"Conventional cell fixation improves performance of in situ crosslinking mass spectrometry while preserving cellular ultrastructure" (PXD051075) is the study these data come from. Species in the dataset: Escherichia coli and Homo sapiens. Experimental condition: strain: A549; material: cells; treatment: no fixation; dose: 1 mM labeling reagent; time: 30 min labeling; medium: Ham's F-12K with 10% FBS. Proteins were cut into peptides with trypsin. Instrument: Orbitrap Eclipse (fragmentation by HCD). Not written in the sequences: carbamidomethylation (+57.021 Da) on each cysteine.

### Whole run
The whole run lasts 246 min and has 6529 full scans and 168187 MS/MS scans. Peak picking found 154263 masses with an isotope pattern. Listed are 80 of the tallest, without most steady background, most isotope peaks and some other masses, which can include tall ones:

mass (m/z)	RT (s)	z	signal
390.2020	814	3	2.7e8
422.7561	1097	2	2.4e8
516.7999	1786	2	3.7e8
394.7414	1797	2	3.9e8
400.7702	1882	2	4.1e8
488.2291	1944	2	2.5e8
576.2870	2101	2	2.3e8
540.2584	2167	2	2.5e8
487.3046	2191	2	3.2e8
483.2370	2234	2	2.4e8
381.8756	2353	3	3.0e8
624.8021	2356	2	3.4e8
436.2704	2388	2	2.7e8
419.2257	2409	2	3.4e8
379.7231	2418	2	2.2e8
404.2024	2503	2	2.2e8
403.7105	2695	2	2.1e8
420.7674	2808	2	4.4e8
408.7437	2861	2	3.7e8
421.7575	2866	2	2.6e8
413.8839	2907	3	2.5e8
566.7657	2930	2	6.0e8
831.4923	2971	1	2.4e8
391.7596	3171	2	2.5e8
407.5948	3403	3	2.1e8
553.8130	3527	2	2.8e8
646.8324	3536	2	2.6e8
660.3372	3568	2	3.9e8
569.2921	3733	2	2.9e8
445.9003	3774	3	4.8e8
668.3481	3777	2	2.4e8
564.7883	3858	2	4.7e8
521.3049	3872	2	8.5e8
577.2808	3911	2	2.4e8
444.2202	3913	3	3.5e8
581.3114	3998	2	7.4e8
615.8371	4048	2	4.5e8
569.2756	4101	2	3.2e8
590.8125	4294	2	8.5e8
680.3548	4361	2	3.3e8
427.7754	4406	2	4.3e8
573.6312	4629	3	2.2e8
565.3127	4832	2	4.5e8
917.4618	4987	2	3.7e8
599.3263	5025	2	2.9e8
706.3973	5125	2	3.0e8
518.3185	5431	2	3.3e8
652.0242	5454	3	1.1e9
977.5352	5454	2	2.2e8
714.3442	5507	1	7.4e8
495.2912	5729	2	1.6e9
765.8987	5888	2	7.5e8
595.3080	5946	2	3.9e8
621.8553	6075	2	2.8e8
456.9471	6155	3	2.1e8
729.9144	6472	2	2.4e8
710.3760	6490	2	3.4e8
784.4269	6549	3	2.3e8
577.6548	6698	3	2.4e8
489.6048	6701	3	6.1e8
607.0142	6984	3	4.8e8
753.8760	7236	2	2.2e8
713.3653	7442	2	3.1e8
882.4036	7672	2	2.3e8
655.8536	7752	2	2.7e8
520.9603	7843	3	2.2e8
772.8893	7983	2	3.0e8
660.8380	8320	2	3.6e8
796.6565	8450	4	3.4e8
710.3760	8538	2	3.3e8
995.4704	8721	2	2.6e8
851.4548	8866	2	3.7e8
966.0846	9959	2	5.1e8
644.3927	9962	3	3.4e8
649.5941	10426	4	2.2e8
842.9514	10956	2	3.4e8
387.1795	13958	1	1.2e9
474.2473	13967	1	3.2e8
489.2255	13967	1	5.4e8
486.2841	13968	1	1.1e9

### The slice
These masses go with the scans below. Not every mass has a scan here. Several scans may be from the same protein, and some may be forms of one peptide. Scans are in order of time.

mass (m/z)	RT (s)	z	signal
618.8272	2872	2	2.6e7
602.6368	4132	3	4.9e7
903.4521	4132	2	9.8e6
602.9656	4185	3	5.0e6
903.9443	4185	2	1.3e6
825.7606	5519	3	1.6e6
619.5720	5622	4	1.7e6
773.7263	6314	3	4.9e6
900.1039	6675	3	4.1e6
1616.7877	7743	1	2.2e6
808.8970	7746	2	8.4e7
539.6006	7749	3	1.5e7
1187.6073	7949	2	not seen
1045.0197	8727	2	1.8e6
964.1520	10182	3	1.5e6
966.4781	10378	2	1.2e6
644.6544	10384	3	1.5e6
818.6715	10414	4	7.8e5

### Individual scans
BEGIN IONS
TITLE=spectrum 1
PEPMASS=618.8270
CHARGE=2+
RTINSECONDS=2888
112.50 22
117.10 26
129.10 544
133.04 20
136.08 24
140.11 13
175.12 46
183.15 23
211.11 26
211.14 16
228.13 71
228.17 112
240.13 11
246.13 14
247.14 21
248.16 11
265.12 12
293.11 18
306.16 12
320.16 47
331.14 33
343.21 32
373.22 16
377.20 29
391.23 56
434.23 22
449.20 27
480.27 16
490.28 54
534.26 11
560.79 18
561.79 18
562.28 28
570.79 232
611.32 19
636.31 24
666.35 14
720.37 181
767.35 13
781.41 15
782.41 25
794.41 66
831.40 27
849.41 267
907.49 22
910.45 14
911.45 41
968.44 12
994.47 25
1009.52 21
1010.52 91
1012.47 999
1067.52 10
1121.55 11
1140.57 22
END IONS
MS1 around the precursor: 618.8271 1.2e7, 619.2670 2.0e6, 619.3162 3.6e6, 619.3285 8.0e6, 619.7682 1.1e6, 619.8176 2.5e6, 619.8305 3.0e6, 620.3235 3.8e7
Identified fragments: 248.16: y2, 434.23: y4, 781.41: y6, 910.45: y7, 1009.52: y8, 228.13: b2, 129.10: y1-H2O, 211.11: b2-NH3, 136.08: immonium Y
Best hit: VQVEYK[Propionyl]GETK
Confidence: low
Source protein: Heat shock cognate 71 kDa protein (HSPA8, P11142) (or a close relative), if the peptide is right

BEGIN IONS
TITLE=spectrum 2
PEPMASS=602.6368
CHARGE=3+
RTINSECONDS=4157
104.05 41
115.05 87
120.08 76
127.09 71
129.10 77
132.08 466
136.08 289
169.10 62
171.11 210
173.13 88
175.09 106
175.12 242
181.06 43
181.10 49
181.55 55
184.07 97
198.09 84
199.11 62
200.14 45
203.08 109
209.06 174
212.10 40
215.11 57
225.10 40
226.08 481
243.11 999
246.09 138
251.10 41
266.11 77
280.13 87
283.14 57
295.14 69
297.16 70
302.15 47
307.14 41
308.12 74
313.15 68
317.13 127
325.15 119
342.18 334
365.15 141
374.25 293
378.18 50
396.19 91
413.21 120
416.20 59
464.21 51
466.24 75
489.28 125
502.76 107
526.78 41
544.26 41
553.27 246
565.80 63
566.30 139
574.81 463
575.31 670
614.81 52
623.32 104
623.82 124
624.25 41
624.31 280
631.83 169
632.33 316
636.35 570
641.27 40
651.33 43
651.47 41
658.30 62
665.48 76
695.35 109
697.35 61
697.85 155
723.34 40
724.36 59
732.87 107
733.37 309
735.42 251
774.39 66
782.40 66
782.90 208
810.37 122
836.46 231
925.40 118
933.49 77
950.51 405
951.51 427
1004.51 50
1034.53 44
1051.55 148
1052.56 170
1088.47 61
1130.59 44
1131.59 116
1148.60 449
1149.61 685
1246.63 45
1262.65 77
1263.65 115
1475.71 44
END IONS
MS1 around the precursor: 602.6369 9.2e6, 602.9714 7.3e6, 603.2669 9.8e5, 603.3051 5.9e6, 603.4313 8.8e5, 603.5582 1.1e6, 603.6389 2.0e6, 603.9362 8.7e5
Identified fragments: 175.12: y1, 374.25: y3, 489.28: y4, 636.35: y5, 735.42: y6, 836.46: y7, 950.51: y8, 1051.55: y9, 1148.60: y10, 574.81: y10^2+, 1262.65: y11, 631.83: y11^2+, 697.35: y12^2+, 732.87: y13^2+, 782.40: y14^2+, 243.11: b2, 342.18: b3, 413.21: b4, 544.26: b5, 658.30: b6, 933.49: y8-NH3, 1034.53: y9-NH3, 1130.59: y10-H2O, 1131.59: y10-NH3, 565.80: y10-H2O^2+, 623.32: y11-NH3^2+, 724.36: y13-NH3^2+, 225.10: b2-H2O, 226.08: b2-NH3, 325.15: b3-NH3, 396.19: b4-NH3, 641.27: b6-NH3, 215.11: a2, 171.11: VA internal, 175.09: AM-CO internal, 181.10: PT-H2O internal, 199.11: PT internal, 200.14: AK internal, 203.08: AM internal, 212.10: NP internal, 246.09: MN internal, 295.14: NPT-H2O internal, 302.15: VAM internal, 313.15: NPT internal, 317.13: AMN internal, 416.20: VAMN internal, 104.05: immonium M, 120.08: immonium F, 623.82: y11-NH3^2+ M+1, 951.51: y8 M+1, 1052.56: y9 M+1, 1263.65: y11 M+1
Best hit: NQVAMNPTNTVFDAKR
Confidence: very high
Source protein: Heat shock cognate 71 kDa protein (HSPA8, P11142)
Apparently also in the isolation window: NSYVAGQYDDAASYQR (3+), giving 365.15: b3, 464.21: b4, 466.24: y3, 553.27: y4, 624.31: y5, 695.35: y6, 810.37: y7, 925.40: y8, 1088.47: y9

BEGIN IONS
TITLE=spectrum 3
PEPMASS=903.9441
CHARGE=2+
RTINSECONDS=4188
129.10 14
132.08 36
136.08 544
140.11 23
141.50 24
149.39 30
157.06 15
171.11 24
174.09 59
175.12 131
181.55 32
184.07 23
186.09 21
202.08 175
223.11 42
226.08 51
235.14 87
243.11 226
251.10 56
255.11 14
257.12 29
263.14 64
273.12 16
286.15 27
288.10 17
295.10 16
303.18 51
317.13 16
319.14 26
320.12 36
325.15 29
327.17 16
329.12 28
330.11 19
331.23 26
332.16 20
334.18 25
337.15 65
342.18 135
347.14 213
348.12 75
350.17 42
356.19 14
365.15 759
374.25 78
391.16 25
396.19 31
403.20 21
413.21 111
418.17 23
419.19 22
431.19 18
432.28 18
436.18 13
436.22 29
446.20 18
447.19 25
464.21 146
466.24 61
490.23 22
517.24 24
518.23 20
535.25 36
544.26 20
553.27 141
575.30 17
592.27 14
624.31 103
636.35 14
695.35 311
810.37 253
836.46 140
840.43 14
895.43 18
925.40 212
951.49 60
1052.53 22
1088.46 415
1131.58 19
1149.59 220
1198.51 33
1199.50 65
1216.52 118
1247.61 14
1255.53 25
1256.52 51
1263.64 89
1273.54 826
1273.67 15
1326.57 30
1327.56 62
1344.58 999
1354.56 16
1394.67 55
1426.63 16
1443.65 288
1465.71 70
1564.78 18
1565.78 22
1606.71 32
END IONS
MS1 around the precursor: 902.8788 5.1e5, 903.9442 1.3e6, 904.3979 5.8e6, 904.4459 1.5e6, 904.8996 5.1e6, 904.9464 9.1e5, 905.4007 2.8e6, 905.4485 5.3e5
Against scan 2, the neutral mass is about 0.99 Da heavier. The peaks in common include that scan's b2, b3, b4, b5, y1, y3, y5 and y7. Moved by the same mass, divided by the ion's charge: that scan's y8 to 951.49, y9 to 1052.53, y10 to 1149.59, y10^2+ to 575.30, y11 to 1263.64.
Identified fragments: 175.12: y1, 374.25: y3, 636.35: y5, 836.46: y7, 951.49: y8, 1052.53: y9, 1149.59: y10, 575.30: y10^2+, 1263.64: y11, 1394.67: y12, 1465.71: y13, 1564.78: y14, 243.11: b2, 342.18: b3, 413.21: b4, 544.26: b5, 1131.58: y10-H2O, 226.08: b2-NH3, 325.15: b3-NH3, 396.19: b4-NH3, 895.43: prec-NH3^2+, 1565.78: y14 M+1
Best hit: NQVAMNPTN[Deamidated]TVFDAKR
Confidence: very high
Source protein: Heat shock cognate 71 kDa protein (HSPA8, P11142)

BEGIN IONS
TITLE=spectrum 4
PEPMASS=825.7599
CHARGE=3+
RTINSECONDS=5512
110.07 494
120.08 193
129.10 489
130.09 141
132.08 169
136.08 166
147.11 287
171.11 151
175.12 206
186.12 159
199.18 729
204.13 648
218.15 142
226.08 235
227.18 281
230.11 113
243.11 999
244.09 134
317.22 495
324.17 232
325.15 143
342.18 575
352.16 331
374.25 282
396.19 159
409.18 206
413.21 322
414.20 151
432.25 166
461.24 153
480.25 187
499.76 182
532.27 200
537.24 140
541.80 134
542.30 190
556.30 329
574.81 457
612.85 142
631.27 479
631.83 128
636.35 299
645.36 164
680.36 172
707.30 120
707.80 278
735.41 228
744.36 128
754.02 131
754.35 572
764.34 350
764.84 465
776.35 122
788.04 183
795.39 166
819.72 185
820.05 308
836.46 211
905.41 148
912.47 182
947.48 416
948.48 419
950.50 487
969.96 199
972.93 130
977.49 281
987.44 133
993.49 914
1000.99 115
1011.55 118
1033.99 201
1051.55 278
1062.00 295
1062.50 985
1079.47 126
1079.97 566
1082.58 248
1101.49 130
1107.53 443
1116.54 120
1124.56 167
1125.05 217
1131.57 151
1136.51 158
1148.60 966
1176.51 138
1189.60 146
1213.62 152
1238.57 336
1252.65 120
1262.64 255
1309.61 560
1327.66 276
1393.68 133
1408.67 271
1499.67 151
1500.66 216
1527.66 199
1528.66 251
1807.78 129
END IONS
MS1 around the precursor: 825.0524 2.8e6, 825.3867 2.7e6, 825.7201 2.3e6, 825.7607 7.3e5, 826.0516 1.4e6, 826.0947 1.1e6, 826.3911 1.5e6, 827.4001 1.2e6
Relative to scan 3, the neutral mass is about 668.38 Da heavier. The peaks in common include that scan's y1, y3, y5 and y7.
Identified fragments: 175.12: y1, 374.25: y3, 636.35: y5, 735.41: y6, 836.46: y7, 950.50: y8, 1051.55: y9, 1148.60: y10, 574.81: y10^2+, 1262.64: y11, 631.83: y11^2+, 1393.68: y12, 1125.05: y21^2+, 227.18: b2, 912.47: b9, 1011.55: b10, 1082.58: b11, 541.80: b11^2+, 1213.62: b12, 1327.66: b13, 1131.57: y10-NH3, 1116.54: y21-NH3^2+, 199.18: a2, 244.09: GDA internal, 414.20: N[Deamidated]QVA internal, 120.08: immonium F
Best hit: LIGDAAKN[Deamidated]QVAMNPTNTVFDAKR
Confidence: moderate
Alternative assignments: LIGDAAKNQ[Deamidated]VAMNPTNTVFDAKR (very low)
The doubt is over which residue is modified.
Source protein: Heat shock cognate 71 kDa protein (HSPA8, P11142)

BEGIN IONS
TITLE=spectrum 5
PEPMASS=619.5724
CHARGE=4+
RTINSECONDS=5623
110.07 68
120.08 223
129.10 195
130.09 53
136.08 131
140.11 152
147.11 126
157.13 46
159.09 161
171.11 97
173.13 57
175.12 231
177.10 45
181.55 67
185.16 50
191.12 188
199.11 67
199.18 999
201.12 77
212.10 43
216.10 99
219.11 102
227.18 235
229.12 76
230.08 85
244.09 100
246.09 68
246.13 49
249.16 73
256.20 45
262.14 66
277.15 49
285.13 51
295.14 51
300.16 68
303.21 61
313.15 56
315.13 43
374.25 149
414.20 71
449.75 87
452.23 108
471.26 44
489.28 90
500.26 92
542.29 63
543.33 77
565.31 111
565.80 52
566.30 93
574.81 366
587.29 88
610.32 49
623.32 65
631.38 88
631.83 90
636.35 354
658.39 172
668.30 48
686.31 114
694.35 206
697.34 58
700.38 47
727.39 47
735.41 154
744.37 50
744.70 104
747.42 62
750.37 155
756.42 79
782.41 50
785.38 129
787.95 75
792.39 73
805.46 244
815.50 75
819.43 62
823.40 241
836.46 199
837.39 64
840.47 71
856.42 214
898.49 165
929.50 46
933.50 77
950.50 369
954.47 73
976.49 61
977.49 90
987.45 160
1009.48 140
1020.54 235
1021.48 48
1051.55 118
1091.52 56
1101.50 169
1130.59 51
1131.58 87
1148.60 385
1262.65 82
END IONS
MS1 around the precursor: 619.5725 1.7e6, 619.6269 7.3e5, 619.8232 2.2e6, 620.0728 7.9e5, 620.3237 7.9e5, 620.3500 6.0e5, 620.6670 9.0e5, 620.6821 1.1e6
Compared with scan 3, the neutral mass is about 668.39 Da heavier. Recurring here: scan 3's y1, y3, y5 and y7.
Identified fragments: 175.12: y1, 303.21: y2, 374.25: y3, 489.28: y4, 636.35: y5, 735.41: y6, 836.46: y7, 950.50: y8, 1051.55: y9, 1148.60: y10, 574.81: y10^2+, 1262.65: y11, 631.83: y11^2+, 697.34: y12^2+, 750.37: y21^3+, 227.18: b2, 1130.59: y10-H2O, 1131.58: y10-NH3, 565.80: y10-H2O^2+, 623.32: y11-NH3^2+, 199.18: a2, 256.20: a3, 171.11: IG internal, 173.13: TV-CO internal, 199.11: PT internal, 201.12: TV internal, 212.10: NP internal, 216.10: TN internal, 244.09: N[Deamidated]Q internal, 246.09: MN internal, 295.14: NPT-H2O internal, 313.15: NPT internal, 315.13: GDAA internal, 414.20: N[Deamidated]QVA internal, 471.26: KN[Deamidated]QV internal, 120.08: immonium F
Best hit: LIGDAAKN[Deamidated]QVAMNPTNTVFDAKR
Confidence: moderate
Alternative assignments: LIGDAAKNQ[Deamidated]VAMNPTNTVFDAKR (very low)
The doubt is over which residue is modified.
Source protein: Heat shock cognate 71 kDa protein (HSPA8, P11142)

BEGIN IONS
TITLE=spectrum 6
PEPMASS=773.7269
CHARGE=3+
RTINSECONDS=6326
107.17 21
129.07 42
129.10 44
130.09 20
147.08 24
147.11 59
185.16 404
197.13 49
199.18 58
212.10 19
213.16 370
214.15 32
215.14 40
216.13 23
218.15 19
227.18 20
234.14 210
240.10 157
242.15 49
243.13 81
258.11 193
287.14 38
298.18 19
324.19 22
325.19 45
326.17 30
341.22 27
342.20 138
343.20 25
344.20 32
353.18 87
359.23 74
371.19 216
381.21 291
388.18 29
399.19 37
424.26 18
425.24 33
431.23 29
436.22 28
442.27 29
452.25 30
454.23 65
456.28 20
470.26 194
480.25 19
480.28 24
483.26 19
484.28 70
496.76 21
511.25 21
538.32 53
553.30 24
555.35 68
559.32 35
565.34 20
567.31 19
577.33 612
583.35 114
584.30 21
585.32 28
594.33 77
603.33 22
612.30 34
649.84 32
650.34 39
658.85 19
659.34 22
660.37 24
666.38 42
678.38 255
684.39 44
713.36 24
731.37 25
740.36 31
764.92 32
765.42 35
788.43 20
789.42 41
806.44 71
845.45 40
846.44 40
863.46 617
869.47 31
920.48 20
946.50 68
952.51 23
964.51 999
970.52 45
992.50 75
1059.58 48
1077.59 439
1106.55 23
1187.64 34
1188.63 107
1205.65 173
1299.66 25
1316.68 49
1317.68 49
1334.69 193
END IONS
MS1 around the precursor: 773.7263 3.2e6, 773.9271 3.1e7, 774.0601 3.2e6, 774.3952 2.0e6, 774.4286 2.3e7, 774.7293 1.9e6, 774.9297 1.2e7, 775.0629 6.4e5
Identified fragments: no ion series assigned
Best hit: unidentified

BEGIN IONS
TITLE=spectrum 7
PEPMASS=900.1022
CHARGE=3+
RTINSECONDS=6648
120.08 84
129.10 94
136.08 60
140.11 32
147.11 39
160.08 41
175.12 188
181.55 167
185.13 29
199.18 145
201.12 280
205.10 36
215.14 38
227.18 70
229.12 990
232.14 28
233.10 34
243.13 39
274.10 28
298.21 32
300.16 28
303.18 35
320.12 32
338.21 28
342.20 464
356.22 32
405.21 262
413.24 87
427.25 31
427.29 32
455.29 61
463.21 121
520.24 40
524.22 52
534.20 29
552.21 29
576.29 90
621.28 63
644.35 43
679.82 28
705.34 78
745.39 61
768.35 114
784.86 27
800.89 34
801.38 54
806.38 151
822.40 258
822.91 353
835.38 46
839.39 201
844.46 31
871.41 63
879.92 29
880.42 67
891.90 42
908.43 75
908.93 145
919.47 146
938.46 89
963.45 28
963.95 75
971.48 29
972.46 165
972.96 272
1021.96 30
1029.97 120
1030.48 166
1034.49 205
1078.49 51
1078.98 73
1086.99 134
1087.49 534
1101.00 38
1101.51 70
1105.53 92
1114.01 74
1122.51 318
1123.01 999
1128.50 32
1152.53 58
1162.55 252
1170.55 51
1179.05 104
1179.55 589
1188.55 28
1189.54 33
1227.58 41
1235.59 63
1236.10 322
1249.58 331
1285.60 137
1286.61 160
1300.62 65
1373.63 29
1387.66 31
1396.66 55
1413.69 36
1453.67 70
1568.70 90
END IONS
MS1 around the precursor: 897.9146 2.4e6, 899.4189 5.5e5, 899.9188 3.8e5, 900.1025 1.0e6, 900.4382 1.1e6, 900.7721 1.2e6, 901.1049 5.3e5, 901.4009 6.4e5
Identified fragments: 175.12: y1, 405.21: y3, 520.24: y4, 621.28: y5, 768.35: y6, 839.39: y7, 938.46: y8, 1101.51: y9, 1188.55: y10, 1285.60: y11, 822.40: y14^2+, 879.92: y15^2+, 908.43: y16^2+, 972.46: y17^2+, 1029.97: y18^2+, 1086.99: y19^2+, 1122.51: y20^2+, 1179.05: y21^2+, 1235.59: y22^2+, 229.12: b2, 342.20: b3, 455.29: b4, 1413.69: b13, 1170.55: y10-H2O, 871.41: y15-NH3^2+, 963.45: y17-H2O^2+, 963.95: y17-NH3^2+, 1078.49: y19-NH3^2+, 1114.01: y20-NH3^2+, 1396.66: b13-NH3, 201.12: a2, 427.29: a4, 185.13: IA internal, 199.18: II-CO internal, 215.14: EI-CO internal, 227.18: II internal, 243.13: EI internal, 298.21: IIA internal, 300.16: TTP internal, 338.21: EII-H2O internal, 356.22: EII internal, 427.25: EIIA internal, 120.08: immonium F, 136.08: immonium Y, 822.91: y14^2+ M+1, 908.93: y16^2+ M+1, 972.96: y17^2+ M+1, 1030.48: y18^2+ M+1, 1078.98: y19-NH3^2+ M+1, 1189.54: y10 M+1, 1286.61: y11 M+1
Best hit: VEIIANDQGN[Deamidated]RTTPSYVAFTDTER
Confidence: high
Source protein: Heat shock cognate 71 kDa protein (HSPA8, P11142) (or a close relative)

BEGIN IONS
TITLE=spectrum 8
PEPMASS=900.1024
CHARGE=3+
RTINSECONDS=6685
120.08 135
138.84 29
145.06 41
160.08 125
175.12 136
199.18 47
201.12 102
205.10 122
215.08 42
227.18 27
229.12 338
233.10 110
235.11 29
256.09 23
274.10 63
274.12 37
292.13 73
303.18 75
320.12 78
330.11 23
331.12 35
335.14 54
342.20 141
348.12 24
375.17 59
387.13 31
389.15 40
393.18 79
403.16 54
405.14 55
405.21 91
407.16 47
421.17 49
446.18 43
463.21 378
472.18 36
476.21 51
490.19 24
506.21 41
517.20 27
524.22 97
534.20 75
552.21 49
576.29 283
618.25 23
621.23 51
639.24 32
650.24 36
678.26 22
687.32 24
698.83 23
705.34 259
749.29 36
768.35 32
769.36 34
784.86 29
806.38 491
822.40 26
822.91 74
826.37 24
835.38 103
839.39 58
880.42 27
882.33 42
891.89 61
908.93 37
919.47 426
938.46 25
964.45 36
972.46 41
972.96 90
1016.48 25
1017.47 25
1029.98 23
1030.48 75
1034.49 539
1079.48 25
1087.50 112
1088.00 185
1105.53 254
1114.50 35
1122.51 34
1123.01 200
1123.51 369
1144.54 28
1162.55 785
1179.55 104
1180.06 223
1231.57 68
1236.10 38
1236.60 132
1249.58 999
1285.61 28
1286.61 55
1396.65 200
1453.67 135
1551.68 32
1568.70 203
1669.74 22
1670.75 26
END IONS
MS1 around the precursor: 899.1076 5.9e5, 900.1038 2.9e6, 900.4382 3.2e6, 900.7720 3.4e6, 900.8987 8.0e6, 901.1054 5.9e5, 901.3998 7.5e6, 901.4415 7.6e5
Identified fragments: 175.12: y1, 405.21: y3, 768.35: y6, 839.39: y7, 938.46: y8, 1285.61: y11, 822.40: y14^2+, 972.46: y17^2+, 1029.98: y18^2+, 1122.51: y20^2+, 229.12: b2, 342.20: b3, 698.83: b13-NH3^2+, 201.12: a2, 120.08: immonium F, 972.96: y17^2+ M+1
Best hit: VEIIANDQGN[Deamidated]RTTPSYVAFTDTER
Confidence: very low
Source protein: Heat shock cognate 71 kDa protein (HSPA8, P11142) (or a close relative), if the peptide is right

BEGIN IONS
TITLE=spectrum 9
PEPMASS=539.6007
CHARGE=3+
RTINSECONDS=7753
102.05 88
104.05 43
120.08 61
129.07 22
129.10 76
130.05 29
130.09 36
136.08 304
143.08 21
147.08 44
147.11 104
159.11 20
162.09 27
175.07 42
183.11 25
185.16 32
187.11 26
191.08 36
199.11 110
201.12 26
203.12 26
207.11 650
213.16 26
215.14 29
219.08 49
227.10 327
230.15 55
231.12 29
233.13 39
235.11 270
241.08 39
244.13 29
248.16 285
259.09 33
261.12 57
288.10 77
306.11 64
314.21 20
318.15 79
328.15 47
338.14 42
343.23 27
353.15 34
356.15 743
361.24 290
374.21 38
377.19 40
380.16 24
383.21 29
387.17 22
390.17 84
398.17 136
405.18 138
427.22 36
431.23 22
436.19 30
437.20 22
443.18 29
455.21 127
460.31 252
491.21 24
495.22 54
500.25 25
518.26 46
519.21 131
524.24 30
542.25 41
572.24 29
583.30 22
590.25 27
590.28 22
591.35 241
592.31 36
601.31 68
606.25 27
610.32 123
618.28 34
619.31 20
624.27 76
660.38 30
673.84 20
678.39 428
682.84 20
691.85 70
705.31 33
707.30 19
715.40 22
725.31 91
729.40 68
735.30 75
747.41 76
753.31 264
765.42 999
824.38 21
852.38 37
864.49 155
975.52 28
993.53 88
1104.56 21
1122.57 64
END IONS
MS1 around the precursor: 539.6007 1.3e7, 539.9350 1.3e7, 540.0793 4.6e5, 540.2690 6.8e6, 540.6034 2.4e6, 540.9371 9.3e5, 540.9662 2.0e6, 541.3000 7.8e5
Identified fragments: 147.11: y1, 248.16: y2, 361.24: y3, 460.31: y4, 591.35: y5, 678.39: y6, 765.42: y7, 383.21: y7^2+, 864.49: y8, 993.53: y9, 1122.57: y10, 610.32: y11^2+, 691.85: y12^2+, 235.11: b2, 398.17: b3, 495.22: b4, 624.27: b5, 753.31: b6, 852.38: b7, 129.10: y1-H2O, 130.09: y1-NH3, 230.15: y2-H2O, 343.23: y3-H2O, 660.38: y6-H2O, 747.41: y7-H2O, 374.21: y7-H2O^2+, 975.52: y9-H2O, 1104.56: y10-H2O, 601.31: y11-H2O^2+, 682.84: y12-H2O^2+, 380.16: b3-H2O, 606.25: b5-H2O, 735.30: b6-H2O, 207.11: a2, 725.31: a6, 824.38: a7, 147.08: SS-CO internal, 159.11: VS-CO internal, 175.07: SS internal, 185.16: VL-CO internal, 187.11: VS internal, 191.08: SM-CO internal, 199.11: PE-CO internal, 203.12: MV-CO internal, 213.16: VL internal, 215.14: LT internal, 219.08: SM internal, 227.10: PE internal, 231.12: MV internal, 233.13: YP-CO internal, 241.08: EE-H2O internal, 259.09: EE internal, 261.12: YP internal, 288.10: SSM-H2O internal, 306.11: SSM internal, 314.21: VLT internal, 318.15: SMV internal, 338.14: PEE-H2O internal, 356.15: PEE internal, 390.17: YPE internal, 405.18: VSSM internal, 431.23: SMVL internal, 455.21: PEEV internal, 519.21: YPEE internal, 542.25: PEEVS internal, 102.05: immonium E, 104.05: immonium M, 120.08: immonium F, 136.08: immonium Y
Best hit: SFYPEEVSSMVLTK
Confidence: very high
Source protein: Heat shock cognate 71 kDa protein (HSPA8, P11142)

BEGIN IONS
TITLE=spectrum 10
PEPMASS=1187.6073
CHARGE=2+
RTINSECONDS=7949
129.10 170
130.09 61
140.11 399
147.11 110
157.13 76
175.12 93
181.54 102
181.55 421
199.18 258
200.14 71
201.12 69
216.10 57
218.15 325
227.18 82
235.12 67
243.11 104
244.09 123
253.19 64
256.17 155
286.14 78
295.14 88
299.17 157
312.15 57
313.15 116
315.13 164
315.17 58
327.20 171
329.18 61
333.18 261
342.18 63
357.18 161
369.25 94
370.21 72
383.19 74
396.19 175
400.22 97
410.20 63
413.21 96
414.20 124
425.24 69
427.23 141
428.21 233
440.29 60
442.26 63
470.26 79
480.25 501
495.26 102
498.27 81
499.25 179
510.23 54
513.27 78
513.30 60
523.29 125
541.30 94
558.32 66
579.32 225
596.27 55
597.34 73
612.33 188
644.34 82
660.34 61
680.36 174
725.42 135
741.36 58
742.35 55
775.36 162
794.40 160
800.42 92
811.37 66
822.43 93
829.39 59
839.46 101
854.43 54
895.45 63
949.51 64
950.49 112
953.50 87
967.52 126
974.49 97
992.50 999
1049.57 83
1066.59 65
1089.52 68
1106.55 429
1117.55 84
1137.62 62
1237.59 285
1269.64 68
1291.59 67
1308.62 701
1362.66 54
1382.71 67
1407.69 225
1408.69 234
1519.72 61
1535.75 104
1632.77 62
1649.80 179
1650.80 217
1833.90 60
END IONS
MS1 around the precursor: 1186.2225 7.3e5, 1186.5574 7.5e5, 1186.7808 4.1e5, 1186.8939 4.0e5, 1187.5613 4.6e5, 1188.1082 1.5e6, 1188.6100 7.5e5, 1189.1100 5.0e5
Identified fragments: 147.11: y1, 218.15: y2, 333.18: y3, 480.25: y4, 579.32: y5, 680.36: y6, 794.40: y7, 895.45: y8, 992.50: y9, 1106.55: y10, 1237.59: y11, 1308.62: y12, 1407.69: y13, 1535.75: y14, 1649.80: y15, 1833.90: y16, 227.18: b2, 470.26: b5, 541.30: b6, 725.42: b7, 839.46: b8, 967.52: b9, 1066.59: b10, 1137.62: b11, 1382.71: b13, 129.10: y1-H2O, 130.09: y1-NH3, 200.14: y2-H2O, 201.12: y2-NH3, 315.17: y3-H2O, 974.49: y9-H2O, 1089.52: y10-NH3, 1291.59: y12-NH3, 1632.77: y15-NH3, 523.29: b6-H2O, 822.43: b8-NH3, 949.51: b9-H2O, 950.49: b9-NH3, 1049.57: b10-NH3, 199.18: a2, 442.26: a5, 513.30: a6, 216.10: TN internal, 243.11: NQ internal, 244.09: GDA internal, 256.17: AK[Propionyl] internal, 286.14: IGD internal, 295.14: NPT-H2O internal, 299.17: K[Propionyl]N internal, 313.15: NPT internal, 315.13: GDAA internal, 327.20: AAK[Propionyl] internal, 342.18: NQV internal, 357.18: IGDA internal, 370.21: AK[Propionyl]N internal, 413.21: NQVA internal, 414.20: PTNT internal, 427.23: K[Propionyl]NQ internal, 498.27: AK[Propionyl]NQ internal, 513.27: PTNTV internal, 660.34: PTNTVF internal, 1408.69: y13 M+1, 1650.80: y15 M+1
Best hit: LIGDAAK[Propionyl]NQVAMNPTNTVFDAK
Confidence: high
Source protein: Heat shock cognate 71 kDa protein (HSPA8, P11142)

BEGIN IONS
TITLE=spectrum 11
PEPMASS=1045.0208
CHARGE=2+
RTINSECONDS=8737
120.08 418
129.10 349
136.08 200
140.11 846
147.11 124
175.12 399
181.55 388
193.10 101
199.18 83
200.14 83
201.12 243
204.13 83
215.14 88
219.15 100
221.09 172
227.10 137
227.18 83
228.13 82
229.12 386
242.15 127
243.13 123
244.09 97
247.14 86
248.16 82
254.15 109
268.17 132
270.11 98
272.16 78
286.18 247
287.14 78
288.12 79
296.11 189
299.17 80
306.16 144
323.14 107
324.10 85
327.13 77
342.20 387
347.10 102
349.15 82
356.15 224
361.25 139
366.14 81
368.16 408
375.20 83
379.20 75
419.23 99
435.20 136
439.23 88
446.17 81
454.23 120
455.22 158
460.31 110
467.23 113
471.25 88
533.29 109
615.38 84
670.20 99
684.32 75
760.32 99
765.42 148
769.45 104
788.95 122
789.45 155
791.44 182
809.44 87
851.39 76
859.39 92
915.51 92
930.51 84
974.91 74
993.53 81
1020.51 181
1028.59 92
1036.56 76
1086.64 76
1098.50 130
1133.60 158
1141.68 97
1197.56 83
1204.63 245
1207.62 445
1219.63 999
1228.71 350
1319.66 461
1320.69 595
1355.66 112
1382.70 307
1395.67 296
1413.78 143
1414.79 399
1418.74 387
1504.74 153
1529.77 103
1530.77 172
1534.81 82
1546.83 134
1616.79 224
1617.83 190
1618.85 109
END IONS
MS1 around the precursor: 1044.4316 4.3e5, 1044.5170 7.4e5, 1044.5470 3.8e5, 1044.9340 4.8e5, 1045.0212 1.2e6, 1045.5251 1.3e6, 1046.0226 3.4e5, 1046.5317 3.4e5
Identified fragments: 147.11: y1, 248.16: y2, 361.25: y3, 460.31: y4, 765.42: y7, 993.53: y9, 1219.63: y11, 1382.70: y12, 1529.77: y13, 1616.79: y14, 288.12: b3, 129.10: y1-H2O, 270.11: b3-H2O, 454.23: b4-H2O, 455.22: b4-NH3, 851.39: b7-H2O, 120.08: immonium F, 136.08: immonium Y, 1530.77: y13 M+1
Best hit: GETK[Propionyl]SFYPEEVSSMVLTK via the M+1 peak
Confidence: high
Source protein: Heat shock cognate 71 kDa protein (HSPA8, P11142)

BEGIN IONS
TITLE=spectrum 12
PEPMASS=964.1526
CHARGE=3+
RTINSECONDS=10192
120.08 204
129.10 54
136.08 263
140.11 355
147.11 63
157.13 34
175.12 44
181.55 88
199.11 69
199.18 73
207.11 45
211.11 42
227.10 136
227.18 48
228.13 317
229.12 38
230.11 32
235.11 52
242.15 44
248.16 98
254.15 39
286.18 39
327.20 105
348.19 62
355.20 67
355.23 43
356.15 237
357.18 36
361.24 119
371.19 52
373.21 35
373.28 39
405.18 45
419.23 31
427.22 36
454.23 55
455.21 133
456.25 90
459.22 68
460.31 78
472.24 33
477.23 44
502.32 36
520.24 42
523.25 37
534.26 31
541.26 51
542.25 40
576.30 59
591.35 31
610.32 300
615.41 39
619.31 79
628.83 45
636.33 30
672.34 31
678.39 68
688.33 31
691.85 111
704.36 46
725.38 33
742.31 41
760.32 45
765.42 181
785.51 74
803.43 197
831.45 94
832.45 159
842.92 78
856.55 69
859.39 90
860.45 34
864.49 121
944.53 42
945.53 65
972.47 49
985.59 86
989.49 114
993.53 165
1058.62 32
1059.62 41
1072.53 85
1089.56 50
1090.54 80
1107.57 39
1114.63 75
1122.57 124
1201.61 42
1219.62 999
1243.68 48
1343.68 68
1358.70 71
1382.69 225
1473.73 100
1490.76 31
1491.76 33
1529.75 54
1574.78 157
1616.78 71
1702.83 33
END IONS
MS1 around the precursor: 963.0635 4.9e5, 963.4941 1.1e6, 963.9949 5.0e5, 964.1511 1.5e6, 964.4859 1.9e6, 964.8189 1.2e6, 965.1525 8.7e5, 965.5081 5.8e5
Compared with scan 9, the neutral mass is about 1273.66 Da heavier. Shared peaks include scan 9's y5, y6, y7, y8, y9, y10, y11^2+ and y12^2+.
Identified fragments: 147.11: y1, 248.16: y2, 361.24: y3, 460.31: y4, 591.35: y5, 678.39: y6, 765.42: y7, 864.49: y8, 993.53: y9, 1122.57: y10, 1219.62: y11, 610.32: y11^2+, 1382.69: y12, 691.85: y12^2+, 1529.75: y13, 1616.78: y14, 228.13: b2, 327.20: b3, 456.25: b4, 619.31: b5, 803.43: b6, 860.45: b7, 989.49: b8, 1090.54: b9, 129.10: y1-H2O, 1201.61: y11-H2O, 211.11: b2-NH3, 972.47: b8-NH3, 1072.53: b9-H2O, 628.83: b10-H2O^2+, 1343.68: b11-H2O, 672.34: b11-H2O^2+, 1490.76: b12-H2O, 199.11: PE-CO internal, 207.11: SF-CO internal, 227.10: PE internal, 229.12: VE internal, 235.11: SF internal, 242.15: K[Propionyl]G internal, 286.18: TK[Propionyl] internal, 348.19: YK[Propionyl] internal, 355.20: TK[Propionyl]S-H2O internal, 356.15: PEE internal, 357.18: QVE internal, 371.19: K[Propionyl]GE internal, 373.21: TK[Propionyl]S internal, 405.18: VSSM internal, 419.23: K[Propionyl]SF internal, 455.21: PEEV internal, 459.22: EYK[Propionyl]-H2O internal, 472.24: K[Propionyl]GET internal, 477.23: EYK[Propionyl] internal, 520.24: QVEY internal, 534.26: EYK[Propionyl]G internal, 542.25: PEEVS internal, 576.30: VEYK[Propionyl] internal, 120.08: immonium F, 136.08: immonium Y, 1491.76: b12-H2O M+1
Best hit: VQVEYK[Propionyl]GETK[Propionyl]SFYPEEVSSMVLTK
Confidence: high
Source protein: Heat shock cognate 71 kDa protein (HSPA8, P11142)

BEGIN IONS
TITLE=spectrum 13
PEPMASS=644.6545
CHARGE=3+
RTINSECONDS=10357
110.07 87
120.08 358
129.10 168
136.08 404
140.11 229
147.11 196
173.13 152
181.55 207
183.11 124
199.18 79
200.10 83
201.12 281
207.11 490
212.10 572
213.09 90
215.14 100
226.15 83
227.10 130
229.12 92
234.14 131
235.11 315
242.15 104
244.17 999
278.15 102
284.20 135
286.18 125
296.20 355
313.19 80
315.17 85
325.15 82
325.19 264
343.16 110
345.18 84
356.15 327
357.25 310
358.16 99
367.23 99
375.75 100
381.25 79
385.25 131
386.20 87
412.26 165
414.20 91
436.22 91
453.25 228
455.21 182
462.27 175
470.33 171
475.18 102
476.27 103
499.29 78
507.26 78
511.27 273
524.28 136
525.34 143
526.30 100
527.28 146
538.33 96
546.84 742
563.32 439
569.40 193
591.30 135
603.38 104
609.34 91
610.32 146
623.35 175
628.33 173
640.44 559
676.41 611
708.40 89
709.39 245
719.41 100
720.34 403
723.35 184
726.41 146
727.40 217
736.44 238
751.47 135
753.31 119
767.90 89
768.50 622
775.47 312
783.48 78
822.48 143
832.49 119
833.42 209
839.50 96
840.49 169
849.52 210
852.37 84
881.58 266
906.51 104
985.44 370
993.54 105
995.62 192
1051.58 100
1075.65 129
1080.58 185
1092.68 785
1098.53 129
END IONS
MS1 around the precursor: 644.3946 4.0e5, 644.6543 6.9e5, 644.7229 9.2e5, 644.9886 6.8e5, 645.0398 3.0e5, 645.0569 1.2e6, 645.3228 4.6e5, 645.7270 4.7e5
Against scan 9, this peptide measures about 315.16 Da heavier. Shared peaks include scan 9's b2, b6, b7 and y1. Moved by the same mass: scan 9's y2 to 563.32 (y4 here), y3 to 676.41 (y5 here), y4 to 775.47 (y6 here), y5 to 906.51 (y7 here), y6 to 993.54 (y8 here).
Identified fragments: 147.11: y1, 278.15: y2, 462.27: y3, 563.32: y4, 676.41: y5, 775.47: y6, 906.51: y7, 993.54: y8, 1080.58: y9, 767.90: y13^2+, 235.11: b2, 753.31: b6, 852.37: b7, 129.10: y1-H2O, 207.11: a2, 356.15: PEE internal, 358.16: EEV internal, 455.21: PEEV internal, 120.08: immonium F, 136.08: immonium Y
Best hit: SFYPEEVSSMVLTK[Propionyl]MK
Confidence: high
Source protein: Heat shock cognate 71 kDa protein (HSPA8, P11142)

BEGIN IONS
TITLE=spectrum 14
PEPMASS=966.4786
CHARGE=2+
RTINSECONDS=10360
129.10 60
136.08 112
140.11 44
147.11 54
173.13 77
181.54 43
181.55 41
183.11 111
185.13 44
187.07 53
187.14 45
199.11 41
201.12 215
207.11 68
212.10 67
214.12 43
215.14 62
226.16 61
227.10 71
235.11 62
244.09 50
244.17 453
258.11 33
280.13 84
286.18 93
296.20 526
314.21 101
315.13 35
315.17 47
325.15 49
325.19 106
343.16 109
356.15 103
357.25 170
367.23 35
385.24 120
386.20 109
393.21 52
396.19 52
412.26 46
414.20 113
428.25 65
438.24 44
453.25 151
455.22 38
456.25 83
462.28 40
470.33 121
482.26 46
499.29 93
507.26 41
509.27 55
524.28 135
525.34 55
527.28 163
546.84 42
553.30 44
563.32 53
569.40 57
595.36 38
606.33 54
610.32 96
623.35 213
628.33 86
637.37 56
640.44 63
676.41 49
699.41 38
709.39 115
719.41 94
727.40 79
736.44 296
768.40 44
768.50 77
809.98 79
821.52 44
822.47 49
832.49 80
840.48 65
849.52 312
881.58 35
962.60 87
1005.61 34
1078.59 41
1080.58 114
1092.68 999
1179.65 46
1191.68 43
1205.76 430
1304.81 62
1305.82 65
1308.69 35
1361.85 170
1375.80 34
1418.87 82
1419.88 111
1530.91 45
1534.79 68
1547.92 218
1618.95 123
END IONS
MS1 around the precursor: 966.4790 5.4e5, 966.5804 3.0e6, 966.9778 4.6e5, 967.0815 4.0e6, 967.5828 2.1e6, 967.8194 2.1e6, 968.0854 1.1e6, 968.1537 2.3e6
Identified fragments: 147.11: y1, 462.28: y3, 563.32: y4, 676.41: y5, 1080.58: y9, 1179.65: y10, 1308.69: y11, 1534.79: y13, 235.11: b2, 129.10: y1-H2O, 207.11: a2, 136.08: immonium Y
Best hit: SFYPEEVSSMVLTK[Propionyl]MK
Confidence: very low
Source protein: Heat shock cognate 71 kDa protein (HSPA8, P11142), if the peptide is right

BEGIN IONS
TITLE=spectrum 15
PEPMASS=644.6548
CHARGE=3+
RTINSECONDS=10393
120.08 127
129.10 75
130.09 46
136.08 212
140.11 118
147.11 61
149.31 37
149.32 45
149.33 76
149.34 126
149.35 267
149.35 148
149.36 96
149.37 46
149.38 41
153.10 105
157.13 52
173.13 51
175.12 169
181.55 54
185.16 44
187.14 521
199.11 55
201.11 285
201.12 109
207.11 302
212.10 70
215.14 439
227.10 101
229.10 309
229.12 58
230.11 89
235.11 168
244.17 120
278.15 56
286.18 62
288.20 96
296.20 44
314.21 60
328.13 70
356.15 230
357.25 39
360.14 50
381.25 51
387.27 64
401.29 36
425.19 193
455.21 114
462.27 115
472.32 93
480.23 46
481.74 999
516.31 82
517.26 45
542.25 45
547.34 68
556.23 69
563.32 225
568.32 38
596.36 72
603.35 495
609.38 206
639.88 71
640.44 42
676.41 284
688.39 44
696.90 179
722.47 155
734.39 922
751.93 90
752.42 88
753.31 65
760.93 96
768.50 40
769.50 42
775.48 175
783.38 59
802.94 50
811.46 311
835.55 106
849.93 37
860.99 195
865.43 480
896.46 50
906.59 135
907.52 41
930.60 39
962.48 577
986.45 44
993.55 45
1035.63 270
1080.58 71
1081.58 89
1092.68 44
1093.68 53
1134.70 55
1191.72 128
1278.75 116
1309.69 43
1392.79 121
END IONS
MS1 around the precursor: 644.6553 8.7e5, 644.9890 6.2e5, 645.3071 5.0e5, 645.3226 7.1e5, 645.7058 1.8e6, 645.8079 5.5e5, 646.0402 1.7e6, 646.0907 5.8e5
Identified fragments: 147.11: y1, 278.15: y2, 462.27: y3, 563.32: y4, 676.41: y5, 775.48: y6, 993.55: y8, 1080.58: y9, 235.11: b2, 753.31: b6, 129.10: y1-H2O, 130.09: y1-NH3, 207.11: a2, 120.08: immonium F, 136.08: immonium Y, 1081.58: y9 M+1
Best hit: SFYPEEVSSMVLTK[Propionyl]MK
Confidence: low
Source protein: Heat shock cognate 71 kDa protein (HSPA8, P11142), if the peptide is right

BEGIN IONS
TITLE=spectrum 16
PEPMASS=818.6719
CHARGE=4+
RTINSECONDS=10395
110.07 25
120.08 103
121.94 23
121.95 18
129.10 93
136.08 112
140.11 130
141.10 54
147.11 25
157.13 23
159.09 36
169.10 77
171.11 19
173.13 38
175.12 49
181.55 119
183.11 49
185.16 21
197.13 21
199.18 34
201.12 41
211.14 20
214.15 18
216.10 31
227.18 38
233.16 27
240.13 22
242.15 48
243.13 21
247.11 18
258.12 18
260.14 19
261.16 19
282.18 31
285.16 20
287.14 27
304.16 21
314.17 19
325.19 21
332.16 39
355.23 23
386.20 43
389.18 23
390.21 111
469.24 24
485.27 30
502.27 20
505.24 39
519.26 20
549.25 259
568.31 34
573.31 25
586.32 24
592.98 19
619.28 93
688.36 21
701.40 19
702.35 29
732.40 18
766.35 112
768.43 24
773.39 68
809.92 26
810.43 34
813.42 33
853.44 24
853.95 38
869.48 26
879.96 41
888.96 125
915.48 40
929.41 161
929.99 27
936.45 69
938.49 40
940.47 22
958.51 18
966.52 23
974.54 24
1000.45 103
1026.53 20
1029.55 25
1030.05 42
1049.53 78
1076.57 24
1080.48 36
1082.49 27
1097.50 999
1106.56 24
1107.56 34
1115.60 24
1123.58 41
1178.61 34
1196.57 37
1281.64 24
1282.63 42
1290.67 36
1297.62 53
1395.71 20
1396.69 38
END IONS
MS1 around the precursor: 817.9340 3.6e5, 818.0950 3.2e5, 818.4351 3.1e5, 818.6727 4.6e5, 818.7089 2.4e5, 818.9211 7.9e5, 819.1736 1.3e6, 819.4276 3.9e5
Identified fragments: 175.12: y1, 390.21: y3, 505.24: y4, 619.28: y5, 766.35: y6, 929.41: y7, 1000.45: y8, 1097.50: y9, 549.25: y9^2+, 1196.57: y10, 1297.62: y11, 1396.69: y12, 260.14: b2, 389.18: b3, 502.27: b4, 573.31: b5, 702.35: b6, 773.39: b7, 936.45: b8, 1049.53: b9, 1106.56: b10, 1290.67: b11, 853.44: b15^2+, 888.96: b16^2+, 592.98: b16^3+, 938.49: b17^2+, 1080.48: y9-NH3, 879.96: b16-H2O^2+, 1029.55: b19-H2O^2+, 141.10: PA-CO internal, 169.10: PA internal, 171.11: LG internal, 173.13: TV-CO internal, 183.11: TV-H2O internal, 197.13: VP internal, 201.12: TV internal, 214.15: GK[Propionyl]-CO internal, 216.10: TN internal, 242.15: GK[Propionyl] internal, 243.13: EI internal, 285.16: NAV internal, 287.14: TNA internal, 314.17: EIA internal, 332.16: PAY internal, 355.23: LGK[Propionyl] internal, 386.20: VTNA internal, 120.08: immonium F, 136.08: immonium Y, 853.95: b15^2+ M+1, 1030.05: b19-H2O^2+ M+1
Best hit: MKEIAEAYLGK[Propionyl]TVTNAVVTVPAYFNDSQR
Confidence: high
Source protein: Heat shock cognate 71 kDa protein (HSPA8, P11142)

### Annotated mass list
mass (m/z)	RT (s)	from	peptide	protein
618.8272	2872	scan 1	VQVEYK[Propionyl]GETK (only a guess)	HSPA8 (or a close relative), if the peptide is right
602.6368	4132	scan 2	NQVAMNPTNTVFDAKR	HSPA8
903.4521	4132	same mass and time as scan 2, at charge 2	NQVAMNPTNTVFDAKR	HSPA8
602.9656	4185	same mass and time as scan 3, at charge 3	NQVAMNPTN[Deamidated]TVFDAKR	HSPA8
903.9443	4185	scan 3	NQVAMNPTN[Deamidated]TVFDAKR	HSPA8
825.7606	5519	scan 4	LIGDAAKN[Deamidated]QVAMNPTNTVFDAKR (site uncertain)	HSPA8
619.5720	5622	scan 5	LIGDAAKN[Deamidated]QVAMNPTNTVFDAKR (site uncertain)	HSPA8
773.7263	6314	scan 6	unknown	-
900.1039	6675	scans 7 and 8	VEIIANDQGN[Deamidated]RTTPSYVAFTDTER	HSPA8 (or a close relative)
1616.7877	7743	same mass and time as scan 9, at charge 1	SFYPEEVSSMVLTK	HSPA8
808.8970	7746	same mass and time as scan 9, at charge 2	SFYPEEVSSMVLTK	HSPA8
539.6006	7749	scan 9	SFYPEEVSSMVLTK	HSPA8
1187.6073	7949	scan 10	LIGDAAK[Propionyl]NQVAMNPTNTVFDAK	HSPA8
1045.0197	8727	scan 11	GETK[Propionyl]SFYPEEVSSMVLTK via the M+1 peak	HSPA8
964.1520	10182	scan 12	VQVEYK[Propionyl]GETK[Propionyl]SFYPEEVSSMVLTK	HSPA8
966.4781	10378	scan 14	SFYPEEVSSMVLTK[Propionyl]MK (only a guess)	HSPA8, if the peptide is right
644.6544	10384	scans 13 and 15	SFYPEEVSSMVLTK[Propionyl]MK	HSPA8
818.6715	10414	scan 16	MKEIAEAYLGK[Propionyl]TVTNAVVTVPAYFNDSQR	HSPA8

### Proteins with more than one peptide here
- Scans 2, 3, 4, 5, 7, 9, 10, 11, 12, 13 and 16: 9 peptides of Heat shock cognate 71 kDa protein (HSPA8, P11142). These scans cover residues 26-72 and 103-155 of its 646 residues. 1 of the peptides could also come from a close relative. Scans 1, 8, 14 and 15 may belong here too.